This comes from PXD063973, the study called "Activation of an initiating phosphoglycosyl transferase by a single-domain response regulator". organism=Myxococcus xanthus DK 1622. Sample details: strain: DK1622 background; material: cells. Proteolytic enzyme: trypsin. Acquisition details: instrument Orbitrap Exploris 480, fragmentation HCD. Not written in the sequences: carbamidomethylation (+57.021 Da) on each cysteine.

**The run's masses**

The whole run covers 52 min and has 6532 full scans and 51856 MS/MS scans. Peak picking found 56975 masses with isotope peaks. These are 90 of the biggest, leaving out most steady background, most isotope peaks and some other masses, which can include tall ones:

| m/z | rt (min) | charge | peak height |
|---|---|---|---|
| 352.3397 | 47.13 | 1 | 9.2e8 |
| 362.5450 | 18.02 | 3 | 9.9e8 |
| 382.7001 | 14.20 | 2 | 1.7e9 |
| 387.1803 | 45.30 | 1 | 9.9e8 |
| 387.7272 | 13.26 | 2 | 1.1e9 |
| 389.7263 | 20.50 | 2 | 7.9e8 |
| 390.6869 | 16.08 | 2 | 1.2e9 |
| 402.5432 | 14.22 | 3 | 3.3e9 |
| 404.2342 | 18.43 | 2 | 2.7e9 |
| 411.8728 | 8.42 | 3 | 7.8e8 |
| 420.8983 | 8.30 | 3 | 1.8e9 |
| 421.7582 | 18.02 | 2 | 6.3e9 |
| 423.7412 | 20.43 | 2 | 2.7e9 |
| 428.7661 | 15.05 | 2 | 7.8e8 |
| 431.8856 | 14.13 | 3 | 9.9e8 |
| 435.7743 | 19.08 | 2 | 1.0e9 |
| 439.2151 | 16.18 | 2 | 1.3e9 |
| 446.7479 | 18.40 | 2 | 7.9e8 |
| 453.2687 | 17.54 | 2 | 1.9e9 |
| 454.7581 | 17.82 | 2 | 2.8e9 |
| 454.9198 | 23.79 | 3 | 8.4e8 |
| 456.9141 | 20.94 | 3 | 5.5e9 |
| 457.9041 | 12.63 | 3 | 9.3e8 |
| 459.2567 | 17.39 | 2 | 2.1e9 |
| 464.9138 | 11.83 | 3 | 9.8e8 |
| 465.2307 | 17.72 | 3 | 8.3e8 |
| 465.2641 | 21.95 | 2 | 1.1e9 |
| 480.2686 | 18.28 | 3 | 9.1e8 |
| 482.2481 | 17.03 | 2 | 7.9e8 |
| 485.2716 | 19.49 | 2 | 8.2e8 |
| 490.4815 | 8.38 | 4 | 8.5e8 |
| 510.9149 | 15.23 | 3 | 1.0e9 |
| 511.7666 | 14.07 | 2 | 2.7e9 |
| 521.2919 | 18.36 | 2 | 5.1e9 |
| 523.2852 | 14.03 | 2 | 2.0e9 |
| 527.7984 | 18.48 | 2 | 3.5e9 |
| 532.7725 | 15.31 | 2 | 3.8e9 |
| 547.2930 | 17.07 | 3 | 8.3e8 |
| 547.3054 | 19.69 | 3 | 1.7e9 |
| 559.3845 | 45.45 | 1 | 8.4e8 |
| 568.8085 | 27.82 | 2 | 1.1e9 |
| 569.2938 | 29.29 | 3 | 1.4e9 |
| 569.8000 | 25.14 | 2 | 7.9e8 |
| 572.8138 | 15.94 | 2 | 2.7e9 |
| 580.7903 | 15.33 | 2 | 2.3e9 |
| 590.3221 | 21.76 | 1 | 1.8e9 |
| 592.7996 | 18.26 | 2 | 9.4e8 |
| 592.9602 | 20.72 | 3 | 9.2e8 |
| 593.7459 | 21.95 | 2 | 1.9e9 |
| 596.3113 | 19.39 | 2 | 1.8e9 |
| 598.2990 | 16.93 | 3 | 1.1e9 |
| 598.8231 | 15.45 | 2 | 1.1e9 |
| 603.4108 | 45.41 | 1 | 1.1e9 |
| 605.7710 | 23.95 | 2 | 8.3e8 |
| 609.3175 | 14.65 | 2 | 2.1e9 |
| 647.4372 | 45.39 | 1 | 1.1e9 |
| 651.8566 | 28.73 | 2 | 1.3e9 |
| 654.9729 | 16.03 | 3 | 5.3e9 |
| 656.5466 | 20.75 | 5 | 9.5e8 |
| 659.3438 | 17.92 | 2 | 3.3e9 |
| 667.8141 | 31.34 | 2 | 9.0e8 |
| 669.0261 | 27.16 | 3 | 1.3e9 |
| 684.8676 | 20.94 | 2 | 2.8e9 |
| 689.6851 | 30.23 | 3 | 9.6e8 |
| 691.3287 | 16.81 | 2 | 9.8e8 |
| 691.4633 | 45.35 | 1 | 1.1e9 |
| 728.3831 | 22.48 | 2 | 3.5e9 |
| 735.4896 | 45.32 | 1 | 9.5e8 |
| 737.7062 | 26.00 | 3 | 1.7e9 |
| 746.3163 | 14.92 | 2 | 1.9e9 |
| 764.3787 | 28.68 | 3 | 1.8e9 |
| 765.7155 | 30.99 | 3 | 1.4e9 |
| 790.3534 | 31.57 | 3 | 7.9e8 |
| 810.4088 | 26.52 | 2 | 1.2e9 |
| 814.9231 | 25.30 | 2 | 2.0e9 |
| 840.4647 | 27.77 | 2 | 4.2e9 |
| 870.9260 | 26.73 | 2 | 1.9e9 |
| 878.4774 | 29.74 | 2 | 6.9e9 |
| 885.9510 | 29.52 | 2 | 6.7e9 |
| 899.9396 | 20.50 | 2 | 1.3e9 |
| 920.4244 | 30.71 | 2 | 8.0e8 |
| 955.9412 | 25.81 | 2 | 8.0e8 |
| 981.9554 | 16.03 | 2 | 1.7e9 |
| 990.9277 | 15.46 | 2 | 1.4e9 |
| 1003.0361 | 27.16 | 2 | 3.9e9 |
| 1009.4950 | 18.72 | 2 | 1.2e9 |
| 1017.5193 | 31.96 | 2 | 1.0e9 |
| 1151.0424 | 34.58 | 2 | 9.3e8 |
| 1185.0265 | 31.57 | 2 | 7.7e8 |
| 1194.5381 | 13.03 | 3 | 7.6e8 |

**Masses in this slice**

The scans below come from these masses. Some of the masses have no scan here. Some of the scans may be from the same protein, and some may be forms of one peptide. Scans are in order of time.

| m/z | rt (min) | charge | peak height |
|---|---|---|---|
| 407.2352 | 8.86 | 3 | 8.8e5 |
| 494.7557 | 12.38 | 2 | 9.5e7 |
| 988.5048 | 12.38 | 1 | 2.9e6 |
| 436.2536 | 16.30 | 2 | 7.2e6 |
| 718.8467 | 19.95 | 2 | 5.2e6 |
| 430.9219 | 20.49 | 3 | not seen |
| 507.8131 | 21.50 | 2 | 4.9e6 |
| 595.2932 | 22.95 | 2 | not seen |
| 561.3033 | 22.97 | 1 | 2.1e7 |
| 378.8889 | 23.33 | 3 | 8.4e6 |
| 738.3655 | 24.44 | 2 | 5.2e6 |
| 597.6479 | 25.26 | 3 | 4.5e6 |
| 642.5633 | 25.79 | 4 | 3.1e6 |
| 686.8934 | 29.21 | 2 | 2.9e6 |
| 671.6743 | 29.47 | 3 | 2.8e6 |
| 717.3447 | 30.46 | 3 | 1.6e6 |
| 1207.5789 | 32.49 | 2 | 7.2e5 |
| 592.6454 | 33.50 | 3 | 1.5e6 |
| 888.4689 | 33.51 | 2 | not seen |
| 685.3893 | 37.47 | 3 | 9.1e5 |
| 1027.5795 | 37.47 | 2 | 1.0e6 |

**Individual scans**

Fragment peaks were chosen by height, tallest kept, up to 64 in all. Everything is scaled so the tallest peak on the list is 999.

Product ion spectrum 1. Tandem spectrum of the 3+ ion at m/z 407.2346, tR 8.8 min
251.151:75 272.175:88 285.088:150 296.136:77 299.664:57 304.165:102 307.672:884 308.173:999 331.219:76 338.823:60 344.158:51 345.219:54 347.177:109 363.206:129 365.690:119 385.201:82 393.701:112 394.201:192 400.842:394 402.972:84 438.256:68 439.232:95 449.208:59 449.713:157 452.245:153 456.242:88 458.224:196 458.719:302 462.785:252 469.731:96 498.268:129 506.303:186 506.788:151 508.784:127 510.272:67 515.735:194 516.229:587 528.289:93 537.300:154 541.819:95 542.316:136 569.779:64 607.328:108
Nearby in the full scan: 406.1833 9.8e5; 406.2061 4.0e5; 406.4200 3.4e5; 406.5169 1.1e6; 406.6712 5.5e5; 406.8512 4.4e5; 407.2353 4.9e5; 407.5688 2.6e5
Best match: HASPSGRPLLGK (0.99)
From: histidine kinase (MXAN_3606, Q1D6C9)
Labelled peaks:
296.136: b(3)+
347.177: b(7)++
452.245: b(9)++
462.785: y(9)++
506.303: y(10)++
508.784: b(10)++
528.289: b(11)-H2O++
537.300: b(11)++
541.819: y(11)++

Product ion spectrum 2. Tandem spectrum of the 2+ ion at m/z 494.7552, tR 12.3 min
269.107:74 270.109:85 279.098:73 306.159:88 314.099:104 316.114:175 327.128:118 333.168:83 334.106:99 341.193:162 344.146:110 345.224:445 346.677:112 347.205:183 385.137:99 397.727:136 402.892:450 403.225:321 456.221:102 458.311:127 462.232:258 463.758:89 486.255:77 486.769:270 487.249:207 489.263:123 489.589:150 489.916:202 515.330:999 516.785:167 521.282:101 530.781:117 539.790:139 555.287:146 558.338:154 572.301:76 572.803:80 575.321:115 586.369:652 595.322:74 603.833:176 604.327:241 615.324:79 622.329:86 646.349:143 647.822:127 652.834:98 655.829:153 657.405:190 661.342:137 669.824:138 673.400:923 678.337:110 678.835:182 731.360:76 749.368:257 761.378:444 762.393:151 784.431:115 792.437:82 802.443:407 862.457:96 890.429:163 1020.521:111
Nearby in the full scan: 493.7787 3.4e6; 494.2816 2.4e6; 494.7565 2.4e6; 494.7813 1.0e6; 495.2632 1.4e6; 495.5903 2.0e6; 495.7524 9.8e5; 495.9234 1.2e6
Best match: ADESAGIVAR (0.99)
From: histidine kinase (MXAN_3606, Q1D6C9)
Labelled peaks:
316.114: b(3)+
345.224: y(3)+
385.137: b(4)-H2O+
458.311: y(4)+
515.330: y(5)+
586.369: y(6)+
673.400: y(7)+
784.431: y(8)-H2O+
802.443: y(8)+

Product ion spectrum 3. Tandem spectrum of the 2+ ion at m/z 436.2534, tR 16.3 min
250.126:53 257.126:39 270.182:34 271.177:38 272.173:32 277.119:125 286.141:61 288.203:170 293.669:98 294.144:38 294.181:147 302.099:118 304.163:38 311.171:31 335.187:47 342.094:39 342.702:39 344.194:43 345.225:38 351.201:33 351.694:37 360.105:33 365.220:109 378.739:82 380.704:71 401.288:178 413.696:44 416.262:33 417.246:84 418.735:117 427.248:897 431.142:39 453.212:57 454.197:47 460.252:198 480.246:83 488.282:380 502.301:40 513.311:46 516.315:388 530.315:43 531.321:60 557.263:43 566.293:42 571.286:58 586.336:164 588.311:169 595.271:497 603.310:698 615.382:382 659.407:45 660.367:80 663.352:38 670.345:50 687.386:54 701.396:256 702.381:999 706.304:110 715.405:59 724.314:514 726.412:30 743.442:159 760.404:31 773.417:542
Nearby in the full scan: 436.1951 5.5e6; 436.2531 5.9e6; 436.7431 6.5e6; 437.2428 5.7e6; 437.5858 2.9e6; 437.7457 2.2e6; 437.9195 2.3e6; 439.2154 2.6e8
Best match: QQVDIIR (0.85) / something else (0.15)
From: histidine kinase (MXAN_3606, Q1D6C9)
Labelled peaks:
257.126: b(2)+
271.177: y(2)-NH3+
288.203: y(2)+
401.288: y(3)+
427.248: prec-H2O++
453.212: b(4)-H2O+
454.197: b(4)-NH3+
516.315: y(4)+
566.293: b(5)-H2O+
615.382: y(5)+
726.412: y(6)-NH3+
743.442: y(6)+
Apparently also in the isolation window: FEDDAFK (2+), giving b(2)+ 277.119, y(2)+ 294.181, y(3)+ 365.220, y(4)+ 480.246, y(5)+ 595.271, y(6)+ 724.314

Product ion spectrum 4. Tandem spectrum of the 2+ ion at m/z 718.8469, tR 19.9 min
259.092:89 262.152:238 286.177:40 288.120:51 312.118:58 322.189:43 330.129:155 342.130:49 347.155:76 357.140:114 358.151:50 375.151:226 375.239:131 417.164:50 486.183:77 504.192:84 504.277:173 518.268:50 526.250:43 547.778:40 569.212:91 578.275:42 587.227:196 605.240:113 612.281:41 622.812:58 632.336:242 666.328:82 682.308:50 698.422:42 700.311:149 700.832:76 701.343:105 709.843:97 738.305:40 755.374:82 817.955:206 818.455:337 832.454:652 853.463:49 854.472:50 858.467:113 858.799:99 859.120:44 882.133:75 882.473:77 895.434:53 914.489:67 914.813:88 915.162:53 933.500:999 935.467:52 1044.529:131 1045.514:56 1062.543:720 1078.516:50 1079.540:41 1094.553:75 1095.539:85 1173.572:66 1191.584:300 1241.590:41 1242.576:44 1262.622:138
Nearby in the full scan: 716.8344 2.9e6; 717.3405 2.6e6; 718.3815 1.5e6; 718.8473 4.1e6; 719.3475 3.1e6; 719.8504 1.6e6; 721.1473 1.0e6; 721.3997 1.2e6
Best match: SSAEETISQEISR (0.99)
From: histidine kinase (MXAN_3606, Q1D6C9)
Labelled peaks:
259.092: EE internal
262.152: y(2)+
288.120: SAE internal
312.118: AEE-H2O internal
330.129: AEE internal
347.155: a(4)+
357.140: b(4)-H2O+
375.151: b(4)+
375.239: y(3)+
417.164: SAEE internal
486.183: b(5)-H2O+
504.192: b(5)+
504.277: y(4)+
587.227: b(6)-H2O+
605.240: b(6)+
622.812: y(11)-H2O++
632.336: y(5)+
666.328: y(12)-H2O++
700.311: b(7)-H2O+
709.843: prec-H2O++
832.454: y(7)+
933.500: y(8)+
1044.529: y(9)-H2O+
1045.514: y(9)-NH3+
1062.543: y(9)+
1173.572: y(10)-H2O+
1191.584: y(10)+
1262.622: y(11)+

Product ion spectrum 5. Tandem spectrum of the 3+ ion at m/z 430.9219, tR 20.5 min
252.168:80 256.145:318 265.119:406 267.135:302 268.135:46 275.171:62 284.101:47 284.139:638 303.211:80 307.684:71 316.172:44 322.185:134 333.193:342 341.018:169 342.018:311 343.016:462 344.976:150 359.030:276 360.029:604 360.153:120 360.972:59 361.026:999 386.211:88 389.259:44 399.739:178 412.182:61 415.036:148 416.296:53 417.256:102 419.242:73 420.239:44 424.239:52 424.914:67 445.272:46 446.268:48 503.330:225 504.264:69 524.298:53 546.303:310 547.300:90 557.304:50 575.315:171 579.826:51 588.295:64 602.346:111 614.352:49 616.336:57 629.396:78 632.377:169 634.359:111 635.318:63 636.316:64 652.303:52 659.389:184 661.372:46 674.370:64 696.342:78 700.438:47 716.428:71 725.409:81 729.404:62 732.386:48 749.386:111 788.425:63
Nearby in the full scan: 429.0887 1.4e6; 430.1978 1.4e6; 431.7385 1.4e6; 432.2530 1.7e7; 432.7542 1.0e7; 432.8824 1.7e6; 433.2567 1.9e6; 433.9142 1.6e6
Best match: RLFELESLKR (0.99)
From: histidine kinase (MXAN_3606, Q1D6C9)
Labelled peaks:
252.168: y(4)++
303.211: y(2)+
307.684: y(5)-H2O++
386.211: b(6)-NH3++
389.259: a(3)+
416.296: y(3)+
417.256: b(3)+
424.914: prec-H2O+++
503.330: y(4)+
546.303: b(4)+
614.352: y(5)-H2O+
632.377: y(5)+
659.389: b(5)+
788.425: b(6)+

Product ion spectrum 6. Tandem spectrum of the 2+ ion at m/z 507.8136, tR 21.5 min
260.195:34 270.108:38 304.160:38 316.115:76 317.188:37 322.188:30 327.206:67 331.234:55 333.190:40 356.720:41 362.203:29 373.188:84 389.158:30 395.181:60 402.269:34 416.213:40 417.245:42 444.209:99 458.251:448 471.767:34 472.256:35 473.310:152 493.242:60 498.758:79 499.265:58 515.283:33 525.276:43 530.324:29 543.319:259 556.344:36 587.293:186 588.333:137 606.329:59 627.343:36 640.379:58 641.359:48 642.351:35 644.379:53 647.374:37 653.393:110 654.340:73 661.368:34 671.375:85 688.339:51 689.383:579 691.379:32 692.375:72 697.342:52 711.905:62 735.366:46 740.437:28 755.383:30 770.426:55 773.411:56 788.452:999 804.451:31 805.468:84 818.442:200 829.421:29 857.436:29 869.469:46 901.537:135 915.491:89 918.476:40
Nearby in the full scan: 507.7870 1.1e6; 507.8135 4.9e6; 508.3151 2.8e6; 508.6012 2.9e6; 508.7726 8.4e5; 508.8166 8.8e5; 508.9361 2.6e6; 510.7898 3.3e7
Best match: ILVDKPTTK (0.50) / something else (0.50)
From: histidine kinase (MXAN_3606, Q1D6C9), if the peptide is right
Labelled peaks:
556.344: y(5)-H2O+
671.375: y(6)-H2O+
689.383: y(6)+
770.426: y(7)-H2O+
788.452: y(7)+
901.537: y(8)+

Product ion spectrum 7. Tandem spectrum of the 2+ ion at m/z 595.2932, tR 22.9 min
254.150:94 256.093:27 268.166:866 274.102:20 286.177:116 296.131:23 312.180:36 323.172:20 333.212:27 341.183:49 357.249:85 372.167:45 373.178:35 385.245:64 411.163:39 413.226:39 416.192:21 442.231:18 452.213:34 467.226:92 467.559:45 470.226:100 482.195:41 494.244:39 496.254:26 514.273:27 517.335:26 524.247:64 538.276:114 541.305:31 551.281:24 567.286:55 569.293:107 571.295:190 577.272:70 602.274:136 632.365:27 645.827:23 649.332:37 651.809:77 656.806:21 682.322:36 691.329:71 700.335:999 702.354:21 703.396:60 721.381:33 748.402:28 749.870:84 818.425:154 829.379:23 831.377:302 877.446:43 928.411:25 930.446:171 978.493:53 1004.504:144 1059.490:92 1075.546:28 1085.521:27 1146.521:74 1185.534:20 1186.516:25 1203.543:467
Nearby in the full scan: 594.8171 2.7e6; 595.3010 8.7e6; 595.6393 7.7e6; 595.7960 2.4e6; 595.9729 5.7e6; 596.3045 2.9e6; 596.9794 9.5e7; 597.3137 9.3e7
Best match: NAWDADALSVK (0.90)
From: histidine kinase (MXAN_3606, Q1D6C9)
Labelled peaks:
333.212: y(3)+
372.167: b(3)+
494.244: y(9)-NH3++
517.335: y(5)+
538.276: y(10)++
632.365: y(6)+
703.396: y(7)+
818.425: y(8)+
1004.504: y(9)+
1075.546: y(10)+
Apparently also in the isolation window: ATLVPVGSEVMEGTTHR (3+), giving b(3)+ 286.177, y(2)+ 312.180, b(4)+ 385.245, y(3)+ 413.226, y(4)+ 514.273, y(5)+ 571.295, y(6)+ 700.335, y(7)+ 831.377, y(8)+ 930.446, y(9)+ 1059.490, y(10)+ 1146.521, y(11)+ 1203.543

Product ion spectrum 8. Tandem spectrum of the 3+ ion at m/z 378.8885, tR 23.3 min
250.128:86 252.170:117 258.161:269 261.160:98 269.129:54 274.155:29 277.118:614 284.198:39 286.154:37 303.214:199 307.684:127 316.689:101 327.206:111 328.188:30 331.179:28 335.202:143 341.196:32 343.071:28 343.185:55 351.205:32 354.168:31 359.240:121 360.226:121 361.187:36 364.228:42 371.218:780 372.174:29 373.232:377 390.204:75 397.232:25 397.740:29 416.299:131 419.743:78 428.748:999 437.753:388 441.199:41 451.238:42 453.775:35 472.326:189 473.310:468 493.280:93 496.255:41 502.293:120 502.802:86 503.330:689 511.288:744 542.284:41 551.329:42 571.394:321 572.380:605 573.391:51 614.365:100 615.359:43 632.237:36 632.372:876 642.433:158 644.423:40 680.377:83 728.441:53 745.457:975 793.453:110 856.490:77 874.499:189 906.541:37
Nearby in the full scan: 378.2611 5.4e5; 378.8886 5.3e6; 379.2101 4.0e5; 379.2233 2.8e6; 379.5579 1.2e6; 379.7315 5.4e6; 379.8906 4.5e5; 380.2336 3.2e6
Compared with scan 5, the neutral mass is about 156.10 Da lighter. Shared peaks include scan 5's y(2)+, y(3)+, y(4)+, y(4)++ and y(5)+. Moved by the same mass: that scan's b(3)+ to 261.160 (b(2)+ here), b(4)+ to 390.204 (b(3)+ here).
Best match: LFELESLKR (0.99)
From: histidine kinase (MXAN_3606, Q1D6C9)
Labelled peaks:
252.170: y(4)++
261.160: b(2)+
277.118: FE internal
303.214: y(2)+
307.684: y(5)-H2O++
316.689: y(5)++
341.196: y(8)+++
354.168: ELE-H2O internal
364.228: y(6)-H2O++
372.174: ELE internal
373.232: y(6)++
390.204: b(3)+
416.299: y(3)+
428.748: y(7)-H2O++
437.753: y(7)++
503.330: y(4)+
511.288: y(8)++
614.365: y(5)-H2O+
632.372: y(5)+
745.457: y(6)+
856.490: y(7)-H2O+
874.499: y(7)+

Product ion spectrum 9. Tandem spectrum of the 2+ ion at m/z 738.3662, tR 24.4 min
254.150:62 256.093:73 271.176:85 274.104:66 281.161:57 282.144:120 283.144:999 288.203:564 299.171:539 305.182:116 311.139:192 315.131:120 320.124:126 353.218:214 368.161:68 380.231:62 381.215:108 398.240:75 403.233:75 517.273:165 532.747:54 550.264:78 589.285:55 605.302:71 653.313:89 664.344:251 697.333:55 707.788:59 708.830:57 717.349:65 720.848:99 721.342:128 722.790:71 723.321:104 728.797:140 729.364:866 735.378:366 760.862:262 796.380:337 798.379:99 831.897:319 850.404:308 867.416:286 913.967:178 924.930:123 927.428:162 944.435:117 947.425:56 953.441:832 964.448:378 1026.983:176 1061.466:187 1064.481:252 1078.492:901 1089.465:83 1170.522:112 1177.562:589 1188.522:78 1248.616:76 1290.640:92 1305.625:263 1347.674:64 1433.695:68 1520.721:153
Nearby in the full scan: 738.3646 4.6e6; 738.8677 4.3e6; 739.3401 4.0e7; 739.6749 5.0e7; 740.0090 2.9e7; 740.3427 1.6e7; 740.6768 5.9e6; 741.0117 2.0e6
Best match: QGLVNNDAFNDLR (0.99)
From: histidine kinase (MXAN_3606, Q1D6C9)
Labelled peaks:
271.176: a(3)+
281.161: b(3)-H2O+
282.144: b(3)-NH3+
288.203: y(2)+
299.171: b(3)+
380.231: b(4)-H2O+
381.215: b(4)-NH3+
398.240: b(4)+
403.233: y(3)+
517.273: y(4)+
589.285: y(10)++
664.344: y(5)+
729.364: prec-H2O++
735.378: y(6)+
850.404: y(7)+
947.425: y(8)-NH3+
964.448: y(8)+
1061.466: y(9)-NH3+
1078.492: y(9)+
1170.522: b(11)-H2O+
1177.562: y(10)+
1188.522: b(11)+
1290.640: y(11)+
1347.674: y(12)+

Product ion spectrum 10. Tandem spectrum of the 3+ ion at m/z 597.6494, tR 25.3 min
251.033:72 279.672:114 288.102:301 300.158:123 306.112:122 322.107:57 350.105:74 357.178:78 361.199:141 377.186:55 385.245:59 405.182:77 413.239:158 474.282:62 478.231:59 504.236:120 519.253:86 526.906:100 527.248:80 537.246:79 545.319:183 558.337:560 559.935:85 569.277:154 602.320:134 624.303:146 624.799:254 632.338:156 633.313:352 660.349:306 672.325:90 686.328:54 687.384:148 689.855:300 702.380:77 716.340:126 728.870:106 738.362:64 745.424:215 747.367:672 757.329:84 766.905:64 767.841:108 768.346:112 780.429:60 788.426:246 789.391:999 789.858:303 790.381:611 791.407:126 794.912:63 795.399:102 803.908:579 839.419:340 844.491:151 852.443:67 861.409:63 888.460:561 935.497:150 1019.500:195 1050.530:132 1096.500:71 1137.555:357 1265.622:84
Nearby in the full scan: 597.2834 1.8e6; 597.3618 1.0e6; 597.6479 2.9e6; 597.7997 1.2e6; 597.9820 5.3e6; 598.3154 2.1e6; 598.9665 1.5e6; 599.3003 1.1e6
Best match: LAIDIQSDFTEPASKR (0.99)
From: histidine kinase (MXAN_3606, Q1D6C9)
Labelled peaks:
279.672: y(5)++
300.158: AID internal
357.178: DIQ internal
385.245: a(4)+
413.239: b(4)+
558.337: y(5)+
569.277: y(10)++
624.303: y(11)-H2O++
624.799: y(11)-NH3++
633.313: y(11)++
687.384: y(6)+
689.855: y(12)++
738.362: y(13)-H2O++
747.367: y(13)++
788.426: y(7)+
794.912: y(14)-H2O++
795.399: y(14)-NH3++
803.908: y(14)++
839.419: y(15)++
935.497: y(8)+
1050.530: y(9)+
1137.555: y(10)+
1265.622: y(11)+

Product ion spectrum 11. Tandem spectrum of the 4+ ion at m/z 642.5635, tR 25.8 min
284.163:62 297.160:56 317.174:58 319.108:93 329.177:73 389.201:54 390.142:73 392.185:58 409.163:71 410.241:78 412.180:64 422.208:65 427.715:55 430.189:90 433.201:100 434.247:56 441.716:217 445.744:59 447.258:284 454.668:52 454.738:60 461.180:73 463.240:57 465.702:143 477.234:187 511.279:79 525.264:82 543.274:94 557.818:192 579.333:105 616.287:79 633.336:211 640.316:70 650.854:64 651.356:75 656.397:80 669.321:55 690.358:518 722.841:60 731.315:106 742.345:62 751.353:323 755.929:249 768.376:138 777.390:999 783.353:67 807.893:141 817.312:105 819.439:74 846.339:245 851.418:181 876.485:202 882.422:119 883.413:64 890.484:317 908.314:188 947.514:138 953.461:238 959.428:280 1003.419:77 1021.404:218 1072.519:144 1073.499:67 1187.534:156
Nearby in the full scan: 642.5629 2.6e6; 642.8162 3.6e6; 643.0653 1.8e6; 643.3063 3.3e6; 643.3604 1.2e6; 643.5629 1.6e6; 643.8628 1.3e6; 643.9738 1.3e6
Best match: VAFHNAQNALGGSLDIIDDGHGMSK (0.99)
From: histidine kinase (MXAN_3606, Q1D6C9)
Labelled peaks:
422.208: y(4)+
433.201: b(8)-NH3++
441.716: b(8)++
477.234: b(9)++
525.264: b(10)-NH3++
616.287: y(6)+
640.316: b(6)+
722.841: y(14)++
731.315: y(7)+
742.345: y(15)-H2O++
751.353: y(15)++
768.376: b(7)+
807.893: y(16)++
846.339: y(8)+
882.422: b(8)+
953.461: b(9)+
959.428: y(9)+
1072.519: y(10)+
1187.534: y(11)+

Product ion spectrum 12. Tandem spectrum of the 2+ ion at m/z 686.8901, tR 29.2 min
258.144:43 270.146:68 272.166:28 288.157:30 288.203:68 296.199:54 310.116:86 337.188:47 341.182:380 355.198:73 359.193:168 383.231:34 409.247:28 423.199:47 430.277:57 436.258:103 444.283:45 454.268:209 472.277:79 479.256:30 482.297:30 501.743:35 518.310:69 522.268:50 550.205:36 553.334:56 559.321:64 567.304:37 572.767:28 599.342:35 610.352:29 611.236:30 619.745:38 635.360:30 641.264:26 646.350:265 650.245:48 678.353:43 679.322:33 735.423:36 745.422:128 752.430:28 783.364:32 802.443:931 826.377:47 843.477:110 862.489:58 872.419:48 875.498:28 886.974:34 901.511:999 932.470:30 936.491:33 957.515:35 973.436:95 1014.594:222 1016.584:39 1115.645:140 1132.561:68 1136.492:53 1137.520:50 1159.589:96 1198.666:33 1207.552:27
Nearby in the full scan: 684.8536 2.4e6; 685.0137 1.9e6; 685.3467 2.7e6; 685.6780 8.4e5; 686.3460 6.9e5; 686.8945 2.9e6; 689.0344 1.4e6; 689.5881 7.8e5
Best match: ASVTIVGVSEALAR (0.99)
From: histidine kinase (MXAN_3606, Q1D6C9)
Labelled peaks:
258.144: b(3)+
270.146: SVT-H2O internal
288.157: SVT internal
341.182: b(4)-H2O+
359.193: b(4)+
430.277: y(4)+
444.283: a(5)+
454.268: b(5)-H2O+
472.277: b(5)+
553.334: b(6)-H2O+
559.321: y(5)+
599.342: y(12)-NH3++
610.352: b(7)-H2O+
646.350: y(6)+
745.422: y(7)+
802.443: y(8)+
901.511: y(9)+
1014.594: y(10)+
1115.645: y(11)+
1198.666: b(13)+

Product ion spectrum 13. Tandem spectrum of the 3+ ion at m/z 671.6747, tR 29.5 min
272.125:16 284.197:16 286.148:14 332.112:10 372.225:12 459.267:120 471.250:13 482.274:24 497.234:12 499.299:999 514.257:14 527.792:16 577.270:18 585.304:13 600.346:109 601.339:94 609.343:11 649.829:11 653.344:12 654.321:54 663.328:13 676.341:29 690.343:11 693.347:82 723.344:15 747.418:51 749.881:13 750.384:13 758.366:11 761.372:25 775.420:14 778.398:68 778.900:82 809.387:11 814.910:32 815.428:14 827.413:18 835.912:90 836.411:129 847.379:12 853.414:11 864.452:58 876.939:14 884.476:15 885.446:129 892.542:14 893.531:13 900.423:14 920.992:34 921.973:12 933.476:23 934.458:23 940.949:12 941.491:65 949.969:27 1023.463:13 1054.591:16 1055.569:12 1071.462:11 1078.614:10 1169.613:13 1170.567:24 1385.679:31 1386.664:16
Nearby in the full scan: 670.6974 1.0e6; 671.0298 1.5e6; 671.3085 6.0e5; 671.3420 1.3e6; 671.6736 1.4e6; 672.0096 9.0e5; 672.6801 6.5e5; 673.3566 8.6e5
Best match: LEVDGISEDIGHFPQSLR at M+1 (0.99)
From: histidine kinase (MXAN_3606, Q1D6C9)
Labelled peaks:
272.125: VDG internal
332.112: SED internal
471.250: y(8)++
514.257: b(5)+
527.792: y(9)++
585.304: y(10)++
600.346: y(5)+
649.829: y(11)++
693.347: y(12)++
747.418: y(6)+
749.881: y(13)++
750.384: y(13)++ isotope
778.398: y(14)++
778.900: y(14)++ isotope
827.413: y(15)-NH3++
835.912: y(15)++
836.411: y(15)++ isotope
876.939: y(16)-NH3++
884.476: y(7)+
885.446: y(16)++
940.949: y(17)-H2O++
941.491: y(8)+
949.969: y(17)++
1054.591: y(9)+
1169.613: y(10)+
1385.679: y(12)+

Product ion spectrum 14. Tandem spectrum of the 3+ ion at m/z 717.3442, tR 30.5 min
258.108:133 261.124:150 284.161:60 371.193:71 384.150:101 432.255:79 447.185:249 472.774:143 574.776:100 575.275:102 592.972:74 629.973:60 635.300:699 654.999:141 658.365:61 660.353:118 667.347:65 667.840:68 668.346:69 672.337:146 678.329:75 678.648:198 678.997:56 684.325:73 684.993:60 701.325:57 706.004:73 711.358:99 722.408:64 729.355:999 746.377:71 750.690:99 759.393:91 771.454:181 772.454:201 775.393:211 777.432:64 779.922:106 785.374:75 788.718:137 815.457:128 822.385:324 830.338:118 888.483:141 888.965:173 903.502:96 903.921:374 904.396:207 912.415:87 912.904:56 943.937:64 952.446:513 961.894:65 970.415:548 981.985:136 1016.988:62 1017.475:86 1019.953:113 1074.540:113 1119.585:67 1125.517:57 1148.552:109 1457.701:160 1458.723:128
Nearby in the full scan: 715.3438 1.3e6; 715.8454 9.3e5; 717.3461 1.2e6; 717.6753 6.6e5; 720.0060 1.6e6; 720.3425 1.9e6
Best match: VFPYGEPGNDWLDLDKER (0.90)
From: histidine kinase (MXAN_3606, Q1D6C9)
Labelled peaks:
384.150: PGND internal
432.255: y(3)+
447.185: PYGE internal
635.300: y(16)+++
684.325: y(17)+++
729.355: y(12)++
775.393: y(6)+
822.385: y(14)++
888.483: y(7)+
903.921: y(15)++
943.937: y(16)-NH3++
952.446: y(16)++
1016.988: y(17)-H2O++
1017.475: y(17)-NH3++
1457.701: y(12)+

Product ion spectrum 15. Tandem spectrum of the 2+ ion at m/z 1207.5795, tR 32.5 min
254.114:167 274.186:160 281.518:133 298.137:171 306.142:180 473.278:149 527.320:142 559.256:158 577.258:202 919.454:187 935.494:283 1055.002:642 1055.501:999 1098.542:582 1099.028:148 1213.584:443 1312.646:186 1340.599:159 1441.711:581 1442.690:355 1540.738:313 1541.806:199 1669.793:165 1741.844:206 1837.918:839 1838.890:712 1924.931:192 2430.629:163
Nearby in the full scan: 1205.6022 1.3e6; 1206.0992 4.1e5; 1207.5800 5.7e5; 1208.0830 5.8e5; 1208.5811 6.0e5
Best match: FASPSSPAEVEVDYGELYQAVR (0.99)
From: histidine kinase (MXAN_3606, Q1D6C9)
Labelled peaks:
274.186: y(2)+
298.137: PAE internal
306.142: b(3)+
473.278: y(4)+
559.256: b(6)-H2O+
577.258: b(6)+
919.454: y(16)++
935.494: y(8)+
1055.002: y(19)++
1055.501: y(19)++ isotope
1098.542: y(9)+
1213.584: y(10)+
1312.646: y(11)+
1441.711: y(12)+
1540.738: y(13)+
1669.793: y(14)+
1837.918: y(16)+
1924.931: y(17)+

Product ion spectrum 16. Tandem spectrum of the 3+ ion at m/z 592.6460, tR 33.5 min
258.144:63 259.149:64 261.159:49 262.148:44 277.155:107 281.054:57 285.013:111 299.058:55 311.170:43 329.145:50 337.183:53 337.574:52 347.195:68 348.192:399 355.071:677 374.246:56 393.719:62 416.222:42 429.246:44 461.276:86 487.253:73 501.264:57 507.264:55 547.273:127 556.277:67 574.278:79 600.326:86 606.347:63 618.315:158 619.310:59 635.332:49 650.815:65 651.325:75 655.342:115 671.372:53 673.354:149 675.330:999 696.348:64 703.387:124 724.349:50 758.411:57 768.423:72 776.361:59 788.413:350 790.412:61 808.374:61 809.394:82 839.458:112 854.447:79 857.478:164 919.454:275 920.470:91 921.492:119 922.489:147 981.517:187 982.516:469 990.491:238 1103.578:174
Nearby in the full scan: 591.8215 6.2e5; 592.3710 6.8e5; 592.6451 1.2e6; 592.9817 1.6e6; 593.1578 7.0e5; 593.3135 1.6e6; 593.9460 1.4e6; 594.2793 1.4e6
Best match: SVASTQVLAMIGAAEAEK (0.99)
From: histidine kinase (MXAN_3606, Q1D6C9)
Labelled peaks:
258.144: b(3)+
329.145: GAAE internal
347.195: y(3)+
547.273: y(5)+
556.277: b(6)-H2O+
574.278: b(6)+
618.315: y(6)+
655.342: b(7)-H2O+
673.354: b(7)+
675.330: y(7)+
768.423: b(8)-H2O+
788.413: y(8)+
839.458: b(9)-H2O+
857.478: b(9)+
919.454: y(9)+
990.491: y(10)+
1103.578: y(11)+

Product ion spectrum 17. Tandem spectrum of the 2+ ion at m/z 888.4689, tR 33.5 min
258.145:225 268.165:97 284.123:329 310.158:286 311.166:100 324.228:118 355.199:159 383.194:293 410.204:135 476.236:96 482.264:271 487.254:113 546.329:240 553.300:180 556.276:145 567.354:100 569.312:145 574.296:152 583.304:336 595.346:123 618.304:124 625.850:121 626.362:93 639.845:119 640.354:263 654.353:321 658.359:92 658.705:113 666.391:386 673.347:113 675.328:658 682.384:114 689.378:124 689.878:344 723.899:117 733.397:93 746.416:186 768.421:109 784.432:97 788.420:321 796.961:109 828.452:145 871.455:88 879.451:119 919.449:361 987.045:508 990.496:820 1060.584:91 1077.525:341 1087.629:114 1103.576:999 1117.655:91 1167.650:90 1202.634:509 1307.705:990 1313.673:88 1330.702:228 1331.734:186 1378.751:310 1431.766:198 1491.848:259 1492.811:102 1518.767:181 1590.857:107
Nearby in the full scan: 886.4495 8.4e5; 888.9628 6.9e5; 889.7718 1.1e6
Same neutral mass as scan 16, at another charge and at about the same time. The peaks in common include scan 16's b(3)+, b(7)+, y(6)+, y(7)+, y(8)+, y(9)+, y(10)+ and y(11)+.
Best match: SVASTQVLAMIGAAEAEK (0.90)
From: histidine kinase (MXAN_3606, Q1D6C9)
Labelled peaks:
258.145: b(3)+
476.236: y(4)+
556.276: b(6)-H2O+
618.304: y(6)+
673.347: b(7)+
675.328: y(7)+
768.421: b(8)-H2O+
788.420: y(8)+
879.451: prec-H2O++
919.449: y(9)+
990.496: y(10)+
1103.576: y(11)+
1202.634: y(12)+
1313.673: y(13)-NH3+
1330.702: y(13)+
1431.766: y(14)+
1518.767: y(15)+

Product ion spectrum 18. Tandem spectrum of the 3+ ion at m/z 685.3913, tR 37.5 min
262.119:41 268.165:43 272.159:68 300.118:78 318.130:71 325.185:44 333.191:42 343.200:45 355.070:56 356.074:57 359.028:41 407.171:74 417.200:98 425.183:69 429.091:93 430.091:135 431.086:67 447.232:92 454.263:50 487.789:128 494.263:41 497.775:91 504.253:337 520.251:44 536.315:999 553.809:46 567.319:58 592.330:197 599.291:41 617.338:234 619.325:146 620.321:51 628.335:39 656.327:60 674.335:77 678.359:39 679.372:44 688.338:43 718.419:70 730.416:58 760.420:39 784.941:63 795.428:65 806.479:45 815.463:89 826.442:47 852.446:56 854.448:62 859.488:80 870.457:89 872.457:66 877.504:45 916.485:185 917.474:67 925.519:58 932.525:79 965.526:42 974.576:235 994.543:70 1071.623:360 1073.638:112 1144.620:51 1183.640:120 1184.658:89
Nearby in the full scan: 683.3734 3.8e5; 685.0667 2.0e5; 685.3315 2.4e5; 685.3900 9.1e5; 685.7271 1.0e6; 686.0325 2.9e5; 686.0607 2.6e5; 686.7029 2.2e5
Best match: STEVLGSPVIPPALATFQVK (0.90)
From: histidine kinase (MXAN_3606, Q1D6C9)
Labelled peaks:
300.118: b(3)-H2O+
318.130: b(3)+
417.200: b(4)+
454.263: PALAT internal
487.789: y(9)++
536.315: y(10)++
656.327: b(7)-H2O+
674.335: b(7)+
806.479: y(7)+
852.446: b(9)-H2O+
870.457: b(9)+
965.526: b(10)-H2O+
974.576: y(9)+
1071.623: y(10)+
Apparently also in the isolation window: TVAAMDVLAPGIGEIIGGSQR (3+), giving b(3)+ 272.159, b(4)+ 343.200, y(4)+ 447.232, y(5)+ 504.253, y(6)+ 617.338, b(7)+ 688.338, b(9)+ 872.457, y(9)+ 916.485, y(12)+ 1183.640

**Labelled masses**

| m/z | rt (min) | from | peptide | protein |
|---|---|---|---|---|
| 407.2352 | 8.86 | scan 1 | HASPSGRPLLGK | histidine kinase (Q1D6C9) |
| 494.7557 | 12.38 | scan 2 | ADESAGIVAR | histidine kinase (Q1D6C9) |
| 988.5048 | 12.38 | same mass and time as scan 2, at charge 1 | ADESAGIVAR | histidine kinase (Q1D6C9) |
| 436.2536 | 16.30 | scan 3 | QQVDIIR | histidine kinase (Q1D6C9) |
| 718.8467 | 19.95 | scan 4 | SSAEETISQEISR | histidine kinase (Q1D6C9) |
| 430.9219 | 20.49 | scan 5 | RLFELESLKR | histidine kinase (Q1D6C9) |
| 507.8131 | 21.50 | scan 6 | ILVDKPTTK (uncertain) | histidine kinase (Q1D6C9), if the peptide is right |
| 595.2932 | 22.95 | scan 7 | NAWDADALSVK | histidine kinase (Q1D6C9) |
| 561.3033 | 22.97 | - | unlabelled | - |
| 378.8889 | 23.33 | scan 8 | LFELESLKR | histidine kinase (Q1D6C9) |
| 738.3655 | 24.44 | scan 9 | QGLVNNDAFNDLR | histidine kinase (Q1D6C9) |
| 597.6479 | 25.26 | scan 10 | LAIDIQSDFTEPASKR | histidine kinase (Q1D6C9) |
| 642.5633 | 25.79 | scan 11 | VAFHNAQNALGGSLDIIDDGHGMSK | histidine kinase (Q1D6C9) |
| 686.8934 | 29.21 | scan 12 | ASVTIVGVSEALAR | histidine kinase (Q1D6C9) |
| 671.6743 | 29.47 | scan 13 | LEVDGISEDIGHFPQSLR at M+1 | histidine kinase (Q1D6C9) |
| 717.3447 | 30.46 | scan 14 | VFPYGEPGNDWLDLDKER | histidine kinase (Q1D6C9) |
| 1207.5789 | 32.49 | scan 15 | FASPSSPAEVEVDYGELYQAVR | histidine kinase (Q1D6C9) |
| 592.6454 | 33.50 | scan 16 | SVASTQVLAMIGAAEAEK | histidine kinase (Q1D6C9) |
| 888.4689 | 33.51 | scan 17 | SVASTQVLAMIGAAEAEK | histidine kinase (Q1D6C9) |
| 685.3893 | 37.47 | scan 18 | STEVLGSPVIPPALATFQVK | histidine kinase (Q1D6C9) |
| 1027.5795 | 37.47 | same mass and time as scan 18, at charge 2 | STEVLGSPVIPPALATFQVK | histidine kinase (Q1D6C9) |

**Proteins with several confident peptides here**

- Scans 1, 2, 3, 4, 5, 7, 8, 9, 10, 11, 12, 13, 14, 15, 16, 17 and 18: 16 peptides of histidine kinase (MXAN_3606, Q1D6C9). These scans cover residues 58-93, 112-123, 218-255, 351-368, 402-414, 443-452, 462-492, 512-518, 531-554, 577-592 and 598-619 of its 716 residues. Scan 6 may belong here too.